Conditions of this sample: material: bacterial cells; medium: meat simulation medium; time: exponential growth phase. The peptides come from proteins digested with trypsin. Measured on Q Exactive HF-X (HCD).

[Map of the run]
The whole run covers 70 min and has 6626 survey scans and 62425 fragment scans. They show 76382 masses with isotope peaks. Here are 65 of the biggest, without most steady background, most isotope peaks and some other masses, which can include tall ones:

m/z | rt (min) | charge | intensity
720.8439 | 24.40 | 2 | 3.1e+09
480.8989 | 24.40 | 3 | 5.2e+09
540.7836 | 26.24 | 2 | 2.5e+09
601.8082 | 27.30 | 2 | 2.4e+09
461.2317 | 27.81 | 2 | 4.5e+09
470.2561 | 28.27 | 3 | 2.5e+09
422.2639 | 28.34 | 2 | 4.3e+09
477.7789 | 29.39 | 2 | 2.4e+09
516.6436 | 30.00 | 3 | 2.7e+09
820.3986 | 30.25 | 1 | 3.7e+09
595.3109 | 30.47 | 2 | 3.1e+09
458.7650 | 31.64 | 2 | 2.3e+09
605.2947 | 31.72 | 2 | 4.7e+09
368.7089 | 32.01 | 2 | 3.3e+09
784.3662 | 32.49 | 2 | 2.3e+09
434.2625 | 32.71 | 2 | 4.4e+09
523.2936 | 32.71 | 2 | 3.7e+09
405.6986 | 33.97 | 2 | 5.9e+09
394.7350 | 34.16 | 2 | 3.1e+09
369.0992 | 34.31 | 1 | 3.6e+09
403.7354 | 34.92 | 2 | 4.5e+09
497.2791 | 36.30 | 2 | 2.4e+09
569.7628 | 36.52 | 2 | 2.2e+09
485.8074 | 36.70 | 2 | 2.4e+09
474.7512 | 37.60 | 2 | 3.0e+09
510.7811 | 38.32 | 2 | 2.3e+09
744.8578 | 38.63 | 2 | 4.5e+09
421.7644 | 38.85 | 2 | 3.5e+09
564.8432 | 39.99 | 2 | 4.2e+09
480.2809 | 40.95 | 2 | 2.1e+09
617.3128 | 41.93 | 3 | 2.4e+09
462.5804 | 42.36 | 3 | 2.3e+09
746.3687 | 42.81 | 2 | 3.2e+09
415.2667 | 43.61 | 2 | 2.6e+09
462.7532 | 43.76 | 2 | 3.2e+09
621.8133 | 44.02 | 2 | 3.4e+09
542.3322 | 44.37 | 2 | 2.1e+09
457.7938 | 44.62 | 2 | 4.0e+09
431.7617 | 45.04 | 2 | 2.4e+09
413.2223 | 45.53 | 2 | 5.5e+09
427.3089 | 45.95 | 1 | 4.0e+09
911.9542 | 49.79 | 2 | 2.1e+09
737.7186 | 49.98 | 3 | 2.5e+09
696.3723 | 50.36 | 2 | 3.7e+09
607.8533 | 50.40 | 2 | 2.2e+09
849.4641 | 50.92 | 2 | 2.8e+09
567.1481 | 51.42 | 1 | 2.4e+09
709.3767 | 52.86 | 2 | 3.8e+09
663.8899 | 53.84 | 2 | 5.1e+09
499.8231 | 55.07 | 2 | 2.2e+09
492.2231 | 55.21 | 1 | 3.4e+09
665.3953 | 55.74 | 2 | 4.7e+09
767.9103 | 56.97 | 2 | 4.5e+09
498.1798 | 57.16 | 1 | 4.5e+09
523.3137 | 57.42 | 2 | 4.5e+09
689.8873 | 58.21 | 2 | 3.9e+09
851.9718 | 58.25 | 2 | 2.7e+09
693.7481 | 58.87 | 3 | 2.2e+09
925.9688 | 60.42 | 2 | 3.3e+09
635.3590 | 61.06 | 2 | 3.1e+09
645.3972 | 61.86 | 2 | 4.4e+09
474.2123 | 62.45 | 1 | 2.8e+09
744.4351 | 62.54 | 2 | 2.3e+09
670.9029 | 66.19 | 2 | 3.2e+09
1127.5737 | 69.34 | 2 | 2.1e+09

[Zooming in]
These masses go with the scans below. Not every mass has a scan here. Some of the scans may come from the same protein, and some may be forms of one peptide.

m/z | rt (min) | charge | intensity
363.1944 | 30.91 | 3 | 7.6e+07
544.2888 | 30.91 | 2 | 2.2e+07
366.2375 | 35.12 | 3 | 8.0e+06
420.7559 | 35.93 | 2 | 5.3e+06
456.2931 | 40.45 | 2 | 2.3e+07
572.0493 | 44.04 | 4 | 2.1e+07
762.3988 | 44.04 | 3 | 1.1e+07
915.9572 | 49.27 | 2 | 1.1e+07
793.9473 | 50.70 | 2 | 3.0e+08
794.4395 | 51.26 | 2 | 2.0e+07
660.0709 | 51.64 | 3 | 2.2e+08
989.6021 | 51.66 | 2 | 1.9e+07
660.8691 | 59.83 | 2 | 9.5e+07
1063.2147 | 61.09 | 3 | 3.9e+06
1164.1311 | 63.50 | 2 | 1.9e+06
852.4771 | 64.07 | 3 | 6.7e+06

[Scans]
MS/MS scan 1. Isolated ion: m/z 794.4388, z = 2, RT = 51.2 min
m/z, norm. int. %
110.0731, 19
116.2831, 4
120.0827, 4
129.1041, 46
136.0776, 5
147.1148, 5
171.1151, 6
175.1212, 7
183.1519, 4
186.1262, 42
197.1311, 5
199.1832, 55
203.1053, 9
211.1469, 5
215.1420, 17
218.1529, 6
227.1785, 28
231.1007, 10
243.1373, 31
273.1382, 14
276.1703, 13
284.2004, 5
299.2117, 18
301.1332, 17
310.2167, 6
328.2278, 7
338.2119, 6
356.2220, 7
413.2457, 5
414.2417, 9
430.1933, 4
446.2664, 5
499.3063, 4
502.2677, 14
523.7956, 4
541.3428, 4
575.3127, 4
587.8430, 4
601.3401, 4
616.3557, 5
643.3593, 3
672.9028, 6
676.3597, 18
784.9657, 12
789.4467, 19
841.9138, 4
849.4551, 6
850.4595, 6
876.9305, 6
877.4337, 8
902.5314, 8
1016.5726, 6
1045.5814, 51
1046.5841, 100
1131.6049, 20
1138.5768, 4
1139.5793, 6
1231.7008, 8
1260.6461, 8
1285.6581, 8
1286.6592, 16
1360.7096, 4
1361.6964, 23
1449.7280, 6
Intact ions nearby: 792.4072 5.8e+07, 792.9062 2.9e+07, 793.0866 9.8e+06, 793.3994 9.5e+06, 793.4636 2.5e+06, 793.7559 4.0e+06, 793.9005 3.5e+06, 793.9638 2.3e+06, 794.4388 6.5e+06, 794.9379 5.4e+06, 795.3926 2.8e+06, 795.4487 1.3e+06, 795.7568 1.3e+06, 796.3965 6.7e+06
Match: IITEN(+0.98)NIITEDIAK [fairly high, 95%]
Source protein: DNA-directed RNA polymerase subunit beta' (rpoC, A0AAW9JXY1)
Fragment ions:
129.1041  y1-H2O
147.1148  y1
199.1832  a2
218.1529  y2
227.1785  b2
310.2167  b3-H2O
328.2278  b3
446.2664  y4
575.3127  y5
676.3597  y6
789.4467  y7
902.5314  y8
1016.5726  y9
1131.6049  y10
1260.6461  y11
1361.6964  y12

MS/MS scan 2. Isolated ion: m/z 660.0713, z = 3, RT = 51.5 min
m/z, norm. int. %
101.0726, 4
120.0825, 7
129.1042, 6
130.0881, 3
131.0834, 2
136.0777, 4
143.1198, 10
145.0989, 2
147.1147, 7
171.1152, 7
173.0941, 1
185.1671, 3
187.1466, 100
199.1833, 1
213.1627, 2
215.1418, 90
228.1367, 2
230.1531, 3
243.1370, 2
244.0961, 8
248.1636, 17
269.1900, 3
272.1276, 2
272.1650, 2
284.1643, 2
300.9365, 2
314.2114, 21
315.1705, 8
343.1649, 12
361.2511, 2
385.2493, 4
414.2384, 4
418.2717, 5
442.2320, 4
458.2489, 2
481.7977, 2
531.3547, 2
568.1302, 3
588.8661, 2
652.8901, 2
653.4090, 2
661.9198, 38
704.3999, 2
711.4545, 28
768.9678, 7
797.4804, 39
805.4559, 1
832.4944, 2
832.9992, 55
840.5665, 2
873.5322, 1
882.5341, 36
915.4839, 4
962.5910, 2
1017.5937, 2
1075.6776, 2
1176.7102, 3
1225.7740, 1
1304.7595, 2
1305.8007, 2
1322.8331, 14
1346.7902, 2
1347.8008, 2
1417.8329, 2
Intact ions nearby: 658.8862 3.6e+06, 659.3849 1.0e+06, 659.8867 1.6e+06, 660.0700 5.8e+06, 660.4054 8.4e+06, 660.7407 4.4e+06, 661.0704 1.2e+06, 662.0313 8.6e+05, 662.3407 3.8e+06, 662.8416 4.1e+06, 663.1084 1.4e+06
Match: TLVAGDVPATGRPVLLGITK [high, 99%]
Source protein: DNA-directed RNA polymerase subunit beta' (rpoC, A0AAW9JXY1)
Fragment ions:
129.1042  y1-H2O
130.0881  y1-NH3
143.1198  int(VA-CO)
145.0989  int(AT-CO)
147.1147  y1
171.1152  int(VA)
173.0941  int(AT)
185.1671  int(LV-CO)
187.1466  a2
213.1627  int(LV)
215.1418  b2
228.1367  int(VAG)
230.1531  y2-H2O
244.0961  int(AGD)
248.1636  y2
272.1276  int(GDV)
272.1650  int(GIT)
314.2114  b3
343.1649  int(VAGD)
361.2511  y3
385.2493  b4
418.2717  y4
531.3547  y5
653.4090  y13-NH3++
661.9198  y13++
711.4545  y14++
768.9678  y15++
797.4804  y16++
832.9992  y17++
840.5665  y8
873.5322  y18-H2O++
882.5341  y18++
1225.7740  y12
1305.8007  y13-NH3
1322.8331  y13

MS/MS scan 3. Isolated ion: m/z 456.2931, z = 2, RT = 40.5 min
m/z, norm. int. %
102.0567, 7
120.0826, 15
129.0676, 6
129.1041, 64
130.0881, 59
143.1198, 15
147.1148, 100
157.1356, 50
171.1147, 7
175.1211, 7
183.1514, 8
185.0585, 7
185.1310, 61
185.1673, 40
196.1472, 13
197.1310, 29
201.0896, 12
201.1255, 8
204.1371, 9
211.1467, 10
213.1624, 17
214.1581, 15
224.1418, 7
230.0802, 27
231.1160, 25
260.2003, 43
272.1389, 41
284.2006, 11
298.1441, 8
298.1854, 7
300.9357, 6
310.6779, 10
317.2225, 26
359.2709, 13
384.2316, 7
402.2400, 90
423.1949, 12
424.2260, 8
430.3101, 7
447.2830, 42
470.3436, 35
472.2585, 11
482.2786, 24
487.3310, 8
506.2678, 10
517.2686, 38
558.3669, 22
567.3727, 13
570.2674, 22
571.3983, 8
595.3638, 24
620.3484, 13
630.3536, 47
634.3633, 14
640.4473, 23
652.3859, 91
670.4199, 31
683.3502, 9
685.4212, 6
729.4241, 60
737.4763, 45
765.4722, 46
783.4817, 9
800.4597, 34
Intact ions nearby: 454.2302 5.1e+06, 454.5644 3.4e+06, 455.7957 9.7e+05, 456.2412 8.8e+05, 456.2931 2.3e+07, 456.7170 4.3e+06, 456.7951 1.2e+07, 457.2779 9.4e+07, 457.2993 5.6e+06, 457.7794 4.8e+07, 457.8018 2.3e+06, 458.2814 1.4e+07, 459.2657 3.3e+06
Match: RDPLLGLK [high, 99%]
Source protein: DNA-directed RNA polymerase subunit beta' (rpoC, A0AAW9JXY1)
Fragment ions:
129.1041  y1-H2O
130.0881  y1-NH3
147.1148  y1
260.2003  y2
272.1389  b2
298.1854  b5++
317.2225  y3
430.3101  y4
447.2830  precursor-H2O++
482.2786  b4
567.3727  a5
595.3638  b5
640.4473  y6
652.3859  b6
737.4763  a7
765.4722  b7
Likely co-fragmented peptide: LAVIDPTGK/2 at m/z 457.27, with b2 185.1310, y2 204.1371, b3 284.2006, y4 402.2400, y5 517.2686, y6 630.3536, y7 729.4241, y8 800.4597

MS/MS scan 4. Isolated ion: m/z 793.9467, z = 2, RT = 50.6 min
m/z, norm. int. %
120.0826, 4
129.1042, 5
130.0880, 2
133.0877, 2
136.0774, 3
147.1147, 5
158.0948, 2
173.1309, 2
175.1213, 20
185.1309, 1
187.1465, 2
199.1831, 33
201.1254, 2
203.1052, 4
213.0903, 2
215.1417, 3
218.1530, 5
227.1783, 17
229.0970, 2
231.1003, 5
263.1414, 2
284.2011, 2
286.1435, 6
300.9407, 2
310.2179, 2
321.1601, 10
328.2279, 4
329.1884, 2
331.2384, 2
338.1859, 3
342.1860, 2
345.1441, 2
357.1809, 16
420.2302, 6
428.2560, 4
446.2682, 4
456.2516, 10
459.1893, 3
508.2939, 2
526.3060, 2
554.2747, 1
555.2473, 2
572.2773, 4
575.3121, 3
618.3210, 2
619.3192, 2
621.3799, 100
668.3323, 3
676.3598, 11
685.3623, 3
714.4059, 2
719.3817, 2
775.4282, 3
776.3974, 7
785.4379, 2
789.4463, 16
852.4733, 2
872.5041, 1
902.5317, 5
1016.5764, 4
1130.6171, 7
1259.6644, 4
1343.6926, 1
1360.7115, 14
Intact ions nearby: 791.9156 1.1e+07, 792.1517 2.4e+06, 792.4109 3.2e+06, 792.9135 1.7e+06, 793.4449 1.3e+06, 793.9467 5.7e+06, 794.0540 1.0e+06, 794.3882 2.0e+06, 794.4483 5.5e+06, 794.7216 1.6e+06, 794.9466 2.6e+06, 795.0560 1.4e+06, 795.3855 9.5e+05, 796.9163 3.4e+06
Relative to scan 1, this peptide measures about 0.98 Da lighter. The peaks in common include scan 1's y1, y2, y4, y5, y6, y7, y8 and y9. Moved by the same mass: scan 1's y10 to 1130.6171, y11 to 1259.6644, y12 to 1360.7115.
Match: IITENNIITEDIAK [high, 99%]
Source protein: DNA-directed RNA polymerase subunit beta' (rpoC, A0AAW9JXY1)
Fragment ions:
129.1042  y1-H2O
130.0880  y1-NH3
147.1147  y1
199.1831  a2
201.1254  y2-NH3
218.1530  y2
227.1783  b2
310.2179  b3-H2O
328.2279  b3
331.2384  y3
345.1441  int(TEN)
428.2560  y4-H2O
446.2682  y4
459.1893  int(TENN)
575.3121  y5
668.3323  b6-NH3
676.3598  y6
685.3623  b6
785.4379  precursor-NH3++
789.4463  y7
902.5317  y8
1016.5764  y9
1130.6171  y10
1259.6644  y11
1343.6926  y12-NH3
1360.7115  y12

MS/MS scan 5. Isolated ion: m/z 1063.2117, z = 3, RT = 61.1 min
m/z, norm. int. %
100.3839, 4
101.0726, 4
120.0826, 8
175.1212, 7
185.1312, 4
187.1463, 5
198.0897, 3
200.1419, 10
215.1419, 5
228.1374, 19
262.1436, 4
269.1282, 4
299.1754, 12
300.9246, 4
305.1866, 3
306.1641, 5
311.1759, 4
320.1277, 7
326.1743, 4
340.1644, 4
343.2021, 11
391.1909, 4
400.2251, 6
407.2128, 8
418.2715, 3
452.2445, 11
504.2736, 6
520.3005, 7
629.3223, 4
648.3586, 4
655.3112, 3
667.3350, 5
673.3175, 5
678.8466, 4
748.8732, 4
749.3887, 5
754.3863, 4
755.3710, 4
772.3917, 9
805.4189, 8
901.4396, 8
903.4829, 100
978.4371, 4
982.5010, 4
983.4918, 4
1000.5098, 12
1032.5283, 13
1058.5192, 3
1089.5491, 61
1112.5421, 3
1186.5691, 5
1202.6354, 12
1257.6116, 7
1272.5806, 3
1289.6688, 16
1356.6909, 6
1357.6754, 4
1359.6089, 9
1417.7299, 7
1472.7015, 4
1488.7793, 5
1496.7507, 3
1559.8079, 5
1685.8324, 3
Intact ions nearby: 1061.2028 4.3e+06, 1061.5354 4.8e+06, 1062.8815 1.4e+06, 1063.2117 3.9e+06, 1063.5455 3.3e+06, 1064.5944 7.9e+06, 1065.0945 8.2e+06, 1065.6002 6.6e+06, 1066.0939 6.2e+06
Match: NLATGSEVEVGEAVGTIAAQSIGEPGTQLTMR at M+1 [high, 99%]
Source protein: DNA-directed RNA polymerase subunit beta' (rpoC, A0AAW9JXY1)
Fragment ions:
101.0726  imm Q
175.1212  y1
185.1312  int(LA)
187.1463  int(TI-CO)
200.1419  a2
215.1419  int(TI)
228.1374  b2
299.1754  b3
306.1641  y2
343.2021  int(TQL)
400.2251  b4
407.2128  y3
452.2445  y8++
520.3005  y4
648.3586  y5
655.3112  b7-H2O
673.3175  b7
754.3863  b8-H2O
755.3710  b8-NH3
772.3917  b8
901.4396  b9
903.4829  y8
982.5010  b10-H2O
1000.5098  b10
1032.5283  y9
1089.5491  y10
1186.5691  b12
1202.6354  y11
1257.6116  b13
1289.6688  y12
1356.6909  b14
1417.7299  y13
1488.7793  y14
1496.7507  b16-H2O
1559.8079  y15

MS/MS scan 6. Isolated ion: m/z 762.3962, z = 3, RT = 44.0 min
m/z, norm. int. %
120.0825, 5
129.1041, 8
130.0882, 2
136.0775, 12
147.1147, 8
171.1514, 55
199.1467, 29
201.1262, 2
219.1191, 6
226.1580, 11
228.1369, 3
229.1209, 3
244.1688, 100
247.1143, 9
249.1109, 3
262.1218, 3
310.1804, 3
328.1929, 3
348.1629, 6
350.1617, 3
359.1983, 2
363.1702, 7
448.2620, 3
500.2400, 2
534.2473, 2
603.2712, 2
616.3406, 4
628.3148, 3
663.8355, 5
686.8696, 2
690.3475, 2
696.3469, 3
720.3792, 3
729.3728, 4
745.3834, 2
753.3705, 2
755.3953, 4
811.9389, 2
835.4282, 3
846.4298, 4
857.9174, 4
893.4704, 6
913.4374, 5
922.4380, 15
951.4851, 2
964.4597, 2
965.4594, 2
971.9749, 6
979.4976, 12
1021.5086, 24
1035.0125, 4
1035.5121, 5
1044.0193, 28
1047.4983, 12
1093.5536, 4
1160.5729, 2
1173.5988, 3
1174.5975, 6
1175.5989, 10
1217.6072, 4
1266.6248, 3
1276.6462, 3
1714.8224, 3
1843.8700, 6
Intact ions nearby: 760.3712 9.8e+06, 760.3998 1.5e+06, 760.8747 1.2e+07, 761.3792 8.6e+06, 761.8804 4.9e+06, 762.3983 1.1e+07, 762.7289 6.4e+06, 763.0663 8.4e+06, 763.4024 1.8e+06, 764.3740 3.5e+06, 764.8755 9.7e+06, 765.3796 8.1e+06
Match: VVEGDYIHRGEALTEGSIDPK [high, 99%]
Source protein: DNA-directed RNA polymerase subunit beta' (rpoC, A0AAW9JXY1)
Fragment ions:
129.1041  y1-H2O
130.0882  y1-NH3
136.0775  imm Y
147.1147  y1
171.1514  a2
199.1467  b2
201.1262  int(SI)
226.1580  y2-H2O
229.1209  int(VE)
244.1688  y2
310.1804  b3-H2O
328.1929  b3
359.1983  y3
500.2400  b5
616.3406  y6
628.3148  b11++
663.8355  b12++
686.8696  y13++
696.3469  y19+++
720.3792  b13++
729.3728  y20+++
745.3834  y7
755.3953  y14++
811.9389  y15++
835.4282  b15++
846.4298  y8
893.4704  y16++
979.4976  y18++
1021.5086  b19++
1035.0125  y19-H2O++
1035.5121  y19-NH3++
1044.0193  y19++
1093.5536  y20++

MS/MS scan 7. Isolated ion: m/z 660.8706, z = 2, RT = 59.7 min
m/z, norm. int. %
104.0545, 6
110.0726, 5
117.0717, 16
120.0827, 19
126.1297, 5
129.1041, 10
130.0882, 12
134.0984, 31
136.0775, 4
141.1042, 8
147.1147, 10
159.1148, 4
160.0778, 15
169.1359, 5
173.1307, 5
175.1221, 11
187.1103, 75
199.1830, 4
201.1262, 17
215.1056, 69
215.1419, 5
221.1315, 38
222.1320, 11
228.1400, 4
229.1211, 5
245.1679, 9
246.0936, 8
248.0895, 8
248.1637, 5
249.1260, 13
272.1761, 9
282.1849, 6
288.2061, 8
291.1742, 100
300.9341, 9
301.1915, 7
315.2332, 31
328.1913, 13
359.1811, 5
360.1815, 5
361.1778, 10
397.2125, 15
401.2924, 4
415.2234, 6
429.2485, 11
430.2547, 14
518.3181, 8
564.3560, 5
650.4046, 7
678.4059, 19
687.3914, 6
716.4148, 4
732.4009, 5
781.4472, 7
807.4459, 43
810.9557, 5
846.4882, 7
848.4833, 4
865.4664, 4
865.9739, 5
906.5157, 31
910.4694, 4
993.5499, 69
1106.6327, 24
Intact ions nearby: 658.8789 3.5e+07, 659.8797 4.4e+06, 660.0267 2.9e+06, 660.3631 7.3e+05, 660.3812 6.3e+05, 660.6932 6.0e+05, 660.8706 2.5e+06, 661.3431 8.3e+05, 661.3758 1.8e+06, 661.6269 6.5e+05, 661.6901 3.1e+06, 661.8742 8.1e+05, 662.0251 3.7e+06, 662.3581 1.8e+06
Match: DVLSVENYLLR [high, 99%]
Source protein: DNA-directed RNA polymerase subunit beta' (rpoC, A0AAW9JXY1)
Fragment ions:
136.0775  imm Y
173.1307  int(LS-CO)
175.1221  y1
187.1103  a2
201.1262  int(LS)
215.1056  b2
229.1211  int(VE)
288.2061  y2
328.1913  b3
397.2125  b4-H2O
401.2924  y3
415.2234  b4
564.3560  y4
678.4059  y5
807.4459  y6
906.5157  y7
993.5499  y8
1106.6327  y9

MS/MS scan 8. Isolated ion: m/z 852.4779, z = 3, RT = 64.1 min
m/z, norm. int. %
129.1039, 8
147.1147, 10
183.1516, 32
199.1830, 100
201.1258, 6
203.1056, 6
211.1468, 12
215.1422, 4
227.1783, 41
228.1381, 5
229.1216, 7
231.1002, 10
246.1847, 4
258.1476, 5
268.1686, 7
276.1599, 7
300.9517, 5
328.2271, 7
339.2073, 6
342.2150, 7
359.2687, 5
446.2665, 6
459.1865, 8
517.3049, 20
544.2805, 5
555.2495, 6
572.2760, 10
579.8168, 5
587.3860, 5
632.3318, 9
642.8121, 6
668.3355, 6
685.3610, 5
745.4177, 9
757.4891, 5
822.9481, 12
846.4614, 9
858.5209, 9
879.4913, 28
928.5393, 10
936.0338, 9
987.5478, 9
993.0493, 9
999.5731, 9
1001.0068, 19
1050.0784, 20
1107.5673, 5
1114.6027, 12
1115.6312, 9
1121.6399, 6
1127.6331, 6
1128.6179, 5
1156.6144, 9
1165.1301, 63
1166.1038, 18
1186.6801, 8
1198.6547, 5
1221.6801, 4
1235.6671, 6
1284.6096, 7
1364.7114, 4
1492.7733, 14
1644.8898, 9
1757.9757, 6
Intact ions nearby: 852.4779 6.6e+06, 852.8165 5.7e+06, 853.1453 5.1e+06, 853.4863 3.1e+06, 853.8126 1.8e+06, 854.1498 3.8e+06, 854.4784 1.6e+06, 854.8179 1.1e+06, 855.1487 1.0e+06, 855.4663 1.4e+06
Compared with scan 4, the neutral mass is about 968.53 Da heavier. Shared peaks include that scan's b2, b3, b6 and y1. Shifted by that mass: scan 4's y2 to 1186.6801 (y11 here), y6 to 1644.8898 (y15 here), y7 to 1757.9757 (y16 here).
Match: IITENNIITEDIAKEIIDAGIEK [high, 99%]
Source protein: DNA-directed RNA polymerase subunit beta' (rpoC, A0AAW9JXY1)
Fragment ions:
129.1039  y1-H2O
147.1147  y1
199.1830  a2
201.1258  int(DI-CO)
203.1056  int(TE-CO)
215.1422  int(IT)
227.1783  b2
228.1381  int(NI)
229.1216  int(DI)
231.1002  int(TE)
258.1476  y2-H2O
276.1599  y2
328.2271  b3
446.2665  y4
459.1865  int(TENN)
517.3049  y5
632.3318  y6
668.3355  b6-NH3
685.3610  b6
745.4177  y7
822.9481  y15++
879.4913  y16++
936.0338  y17++
987.5478  y9
993.0493  y18++
1050.0784  y19++
1114.6027  y20++
1156.6144  y21-NH3++
1165.1301  y21++
1186.6801  y11
1644.8898  y15
1757.9757  y16

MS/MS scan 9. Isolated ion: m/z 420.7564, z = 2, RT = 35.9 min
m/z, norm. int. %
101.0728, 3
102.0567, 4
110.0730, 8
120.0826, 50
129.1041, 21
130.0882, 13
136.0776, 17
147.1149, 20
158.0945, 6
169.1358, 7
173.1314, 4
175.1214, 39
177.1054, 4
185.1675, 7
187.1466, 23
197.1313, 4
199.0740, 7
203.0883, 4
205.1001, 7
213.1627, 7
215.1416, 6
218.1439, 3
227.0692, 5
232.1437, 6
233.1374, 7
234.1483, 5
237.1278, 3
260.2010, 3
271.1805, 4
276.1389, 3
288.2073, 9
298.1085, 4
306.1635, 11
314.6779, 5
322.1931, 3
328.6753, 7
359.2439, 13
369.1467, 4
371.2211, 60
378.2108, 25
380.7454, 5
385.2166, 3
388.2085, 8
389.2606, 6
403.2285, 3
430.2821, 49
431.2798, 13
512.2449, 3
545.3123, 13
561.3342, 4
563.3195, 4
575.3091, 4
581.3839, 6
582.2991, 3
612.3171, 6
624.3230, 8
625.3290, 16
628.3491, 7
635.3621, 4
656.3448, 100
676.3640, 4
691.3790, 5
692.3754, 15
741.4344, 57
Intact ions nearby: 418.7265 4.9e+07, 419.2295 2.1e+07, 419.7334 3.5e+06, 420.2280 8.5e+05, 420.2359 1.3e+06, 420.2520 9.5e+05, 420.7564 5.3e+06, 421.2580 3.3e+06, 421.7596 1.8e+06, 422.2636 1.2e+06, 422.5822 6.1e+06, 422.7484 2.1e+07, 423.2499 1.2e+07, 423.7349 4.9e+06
Match: VLT(-18.01)DAAIR [fairly high, 90%]
Source protein: DNA-directed RNA polymerase subunit beta' (rpoC, A0AAW9JXY1)
Fragment ions:
158.0945  y1-NH3
175.1214  y1
185.1675  a2
213.1627  b2
271.1805  y2-NH3
288.2073  y2
306.1635  y6-NH3++
314.6779  y6++
359.2439  y3
371.2211  y7++
430.2821  y4
545.3123  y5
628.3491  y6
741.4344  y7

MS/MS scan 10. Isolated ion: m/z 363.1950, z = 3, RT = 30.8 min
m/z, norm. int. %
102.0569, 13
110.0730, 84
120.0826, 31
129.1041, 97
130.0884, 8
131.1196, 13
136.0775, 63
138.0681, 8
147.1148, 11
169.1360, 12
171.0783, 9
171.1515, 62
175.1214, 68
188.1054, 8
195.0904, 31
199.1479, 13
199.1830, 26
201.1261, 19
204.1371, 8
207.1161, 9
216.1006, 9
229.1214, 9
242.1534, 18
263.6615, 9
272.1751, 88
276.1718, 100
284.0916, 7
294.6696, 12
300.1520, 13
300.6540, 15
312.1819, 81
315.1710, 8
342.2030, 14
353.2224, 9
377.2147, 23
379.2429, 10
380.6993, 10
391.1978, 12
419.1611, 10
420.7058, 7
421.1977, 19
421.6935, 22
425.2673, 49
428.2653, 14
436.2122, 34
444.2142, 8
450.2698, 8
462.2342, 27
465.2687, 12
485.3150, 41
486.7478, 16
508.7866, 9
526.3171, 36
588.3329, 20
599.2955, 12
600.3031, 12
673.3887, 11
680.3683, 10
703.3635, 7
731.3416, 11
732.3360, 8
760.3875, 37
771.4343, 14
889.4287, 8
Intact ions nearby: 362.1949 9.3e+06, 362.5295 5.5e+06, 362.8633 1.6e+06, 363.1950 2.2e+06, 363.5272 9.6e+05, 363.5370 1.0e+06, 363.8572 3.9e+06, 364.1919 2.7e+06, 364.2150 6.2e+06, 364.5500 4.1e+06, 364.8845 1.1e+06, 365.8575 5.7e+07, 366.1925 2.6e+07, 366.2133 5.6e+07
Relative to scan 6, this peptide measures about 1197.60 Da lighter. The peaks in common include that scan's b2. Moved by the same mass, divided by the ion's charge: scan 6's y16++ to 294.6696 (y4++ here), y18++ to 380.6993 (y6++ here).
Match: VVEGDYIHR [high, 99%]
Source protein: DNA-directed RNA polymerase subunit beta' (rpoC, A0AAW9JXY1)
Fragment ions:
102.0569  imm E
110.0730  imm H
136.0775  imm Y
171.1515  a2
175.1214  y1
199.1479  b2
294.6696  y4++
312.1819  y2
380.6993  y6++
425.2673  y3
436.2122  y7-H2O++
588.3329  y4
703.3635  y5
760.3875  y6
889.4287  y7

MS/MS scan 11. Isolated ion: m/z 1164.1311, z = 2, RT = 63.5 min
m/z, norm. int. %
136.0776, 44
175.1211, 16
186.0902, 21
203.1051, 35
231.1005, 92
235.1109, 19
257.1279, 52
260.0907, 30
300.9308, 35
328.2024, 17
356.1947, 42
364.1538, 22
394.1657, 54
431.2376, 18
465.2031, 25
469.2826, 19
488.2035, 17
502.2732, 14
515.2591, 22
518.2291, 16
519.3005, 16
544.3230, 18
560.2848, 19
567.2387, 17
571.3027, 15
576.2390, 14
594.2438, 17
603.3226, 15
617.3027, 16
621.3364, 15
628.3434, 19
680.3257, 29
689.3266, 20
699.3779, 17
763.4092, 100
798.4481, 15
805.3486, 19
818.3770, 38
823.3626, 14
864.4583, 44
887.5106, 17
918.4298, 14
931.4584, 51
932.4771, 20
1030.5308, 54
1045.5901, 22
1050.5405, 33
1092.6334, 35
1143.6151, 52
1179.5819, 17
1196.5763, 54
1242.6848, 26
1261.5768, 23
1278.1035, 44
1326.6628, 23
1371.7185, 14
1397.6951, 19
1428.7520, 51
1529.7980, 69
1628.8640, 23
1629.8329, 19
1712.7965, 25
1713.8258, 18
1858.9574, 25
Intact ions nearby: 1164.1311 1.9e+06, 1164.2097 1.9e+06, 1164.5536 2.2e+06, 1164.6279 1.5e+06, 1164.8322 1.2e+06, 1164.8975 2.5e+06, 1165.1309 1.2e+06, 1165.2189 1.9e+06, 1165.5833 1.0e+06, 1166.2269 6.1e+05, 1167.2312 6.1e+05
Match: GQAVITEVTGEVIVIEENAAER [fairly high, 90%]
Source protein: DNA-directed RNA polymerase subunit beta' (rpoC, A0AAW9JXY1)
Fragment ions:
175.1211  y1
186.0902  b2
257.1279  b3
328.2024  a4
356.1947  b4
469.2826  b5
560.2848  y5
689.3266  y6
699.3779  b7
798.4481  b8
818.3770  y7
931.4584  y8
1030.5308  y9
1143.6151  y10
1242.6848  y11
1371.7185  y12
1428.7520  y13
1529.7980  y14
1628.8640  y15
1858.9574  y17

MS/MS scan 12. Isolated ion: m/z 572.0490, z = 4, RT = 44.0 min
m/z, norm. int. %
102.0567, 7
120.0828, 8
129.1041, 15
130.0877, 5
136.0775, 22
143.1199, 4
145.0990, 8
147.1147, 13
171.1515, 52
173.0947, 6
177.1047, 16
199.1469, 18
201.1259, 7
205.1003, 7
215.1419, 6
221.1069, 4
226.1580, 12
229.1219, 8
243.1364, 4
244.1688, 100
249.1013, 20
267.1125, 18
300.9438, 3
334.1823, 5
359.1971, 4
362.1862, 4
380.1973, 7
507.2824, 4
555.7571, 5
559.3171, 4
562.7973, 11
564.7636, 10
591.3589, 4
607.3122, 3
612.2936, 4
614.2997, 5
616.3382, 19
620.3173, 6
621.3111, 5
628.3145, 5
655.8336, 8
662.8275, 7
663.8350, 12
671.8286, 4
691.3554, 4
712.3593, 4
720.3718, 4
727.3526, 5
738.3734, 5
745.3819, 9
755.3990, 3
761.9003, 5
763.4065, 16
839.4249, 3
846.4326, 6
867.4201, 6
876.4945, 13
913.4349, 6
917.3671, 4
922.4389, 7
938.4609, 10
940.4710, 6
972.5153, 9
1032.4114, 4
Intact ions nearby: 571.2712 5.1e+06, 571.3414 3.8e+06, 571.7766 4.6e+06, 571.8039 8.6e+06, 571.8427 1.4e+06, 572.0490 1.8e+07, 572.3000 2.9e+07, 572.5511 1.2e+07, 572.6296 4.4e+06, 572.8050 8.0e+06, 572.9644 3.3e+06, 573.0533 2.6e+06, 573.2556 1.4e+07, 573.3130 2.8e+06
The same neutral mass as scan 6, at another charge and at about the same time. Shared peaks include scan 6's b13++, y1, y2, y3, y6, y7, y8 and y14++.
Match: VVEGDYIHRGEALTEGSIDPK [high, 99%]
Source protein: DNA-directed RNA polymerase subunit beta' (rpoC, A0AAW9JXY1)
Fragment ions:
102.0567  imm E
129.1041  y1-H2O
130.0877  y1-NH3
136.0775  imm Y
147.1147  y1
171.1515  a2
199.1469  b2
201.1259  int(SI)
215.1419  int(LT)
226.1580  y2-H2O
229.1219  int(VE)
244.1688  y2
359.1971  y3
559.3171  y5
616.3382  y6
628.3145  b11++
663.8350  b12++
720.3718  b13++
745.3819  y7
755.3990  y14++
761.9003  b14-H2O++
846.4326  y8
Likely co-fragmented peptide: GLYAAGELTGGLHGENR/3 at m/z 572.30, with b3 334.1823, y5 612.2936, y8 839.4249, y9 940.4710

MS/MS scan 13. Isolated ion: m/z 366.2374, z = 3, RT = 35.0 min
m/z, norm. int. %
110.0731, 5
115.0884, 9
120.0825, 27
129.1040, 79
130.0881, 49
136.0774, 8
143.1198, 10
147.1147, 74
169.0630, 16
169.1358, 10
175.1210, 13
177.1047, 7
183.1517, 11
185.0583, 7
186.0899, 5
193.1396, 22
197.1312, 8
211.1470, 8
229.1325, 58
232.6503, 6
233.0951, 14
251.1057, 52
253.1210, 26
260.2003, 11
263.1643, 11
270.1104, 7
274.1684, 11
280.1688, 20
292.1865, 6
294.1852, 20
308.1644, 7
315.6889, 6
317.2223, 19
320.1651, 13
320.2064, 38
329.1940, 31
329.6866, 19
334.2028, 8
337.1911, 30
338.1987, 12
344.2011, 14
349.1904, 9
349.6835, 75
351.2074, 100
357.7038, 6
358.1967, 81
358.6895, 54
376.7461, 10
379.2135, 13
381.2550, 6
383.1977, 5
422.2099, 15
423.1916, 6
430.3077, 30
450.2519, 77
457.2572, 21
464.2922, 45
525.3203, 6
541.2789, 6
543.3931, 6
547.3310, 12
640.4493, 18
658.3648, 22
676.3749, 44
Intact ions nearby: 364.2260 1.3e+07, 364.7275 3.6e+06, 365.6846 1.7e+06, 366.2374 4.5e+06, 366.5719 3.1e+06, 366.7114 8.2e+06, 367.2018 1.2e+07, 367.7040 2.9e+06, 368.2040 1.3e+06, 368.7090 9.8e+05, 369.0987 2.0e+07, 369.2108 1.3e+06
Against scan 3, the neutral mass is about 185.12 Da heavier. Recurring here: scan 3's y1, y2, y3, y4 and y6. Moved by the same mass: that scan's b2 to 457.2572 (b4 here).
Match: GKRDPLLGLK [high, 99%]
Source protein: DNA-directed RNA polymerase subunit beta' (rpoC, A0AAW9JXY1)
Fragment ions:
129.1040  y1-H2O
130.0881  y1-NH3
147.1147  y1
229.1325  b4++
260.2003  y2
317.2223  y3
334.2028  b6++
430.3077  y4
457.2572  b4
543.3931  y5
640.4493  y6

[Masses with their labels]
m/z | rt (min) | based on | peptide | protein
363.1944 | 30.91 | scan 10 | VVEGDYIHR | rpoC
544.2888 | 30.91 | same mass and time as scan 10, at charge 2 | VVEGDYIHR | rpoC
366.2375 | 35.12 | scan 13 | GKRDPLLGLK | rpoC
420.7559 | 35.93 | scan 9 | VLT(-18.01)DAAIR | rpoC
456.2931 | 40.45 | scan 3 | RDPLLGLK | rpoC
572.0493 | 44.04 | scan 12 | VVEGDYIHRGEALTEGSIDPK | rpoC
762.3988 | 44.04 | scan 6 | VVEGDYIHRGEALTEGSIDPK | rpoC
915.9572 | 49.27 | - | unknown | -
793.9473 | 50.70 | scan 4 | IITENNIITEDIAK | rpoC
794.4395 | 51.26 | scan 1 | IITEN(+0.98)NIITEDIAK | rpoC
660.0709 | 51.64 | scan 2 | TLVAGDVPATGRPVLLGITK | rpoC
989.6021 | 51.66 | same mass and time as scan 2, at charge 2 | TLVAGDVPATGRPVLLGITK | rpoC
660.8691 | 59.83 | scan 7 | DVLSVENYLLR | rpoC
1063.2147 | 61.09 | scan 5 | NLATGSEVEVGEAVGTIAAQSIGEPGTQLTMR at M+1 | rpoC
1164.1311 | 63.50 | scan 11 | GQAVITEVTGEVIVIEENAAER | rpoC
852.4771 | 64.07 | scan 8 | IITENNIITEDIAKEIIDAGIEK | rpoC

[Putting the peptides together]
- Scans 1, 2, 3, 4, 5, 6, 7, 8, 9, 10, 11, 12 and 13: 11 peptides of DNA-directed RNA polymerase subunit beta' (rpoC, A0AAW9JXY1). These scans cover residues 868-890, 913-944, 974-995, 1020-1040, 1047-1057, 1114-1133 and 1153-1170 of its 1215 residues.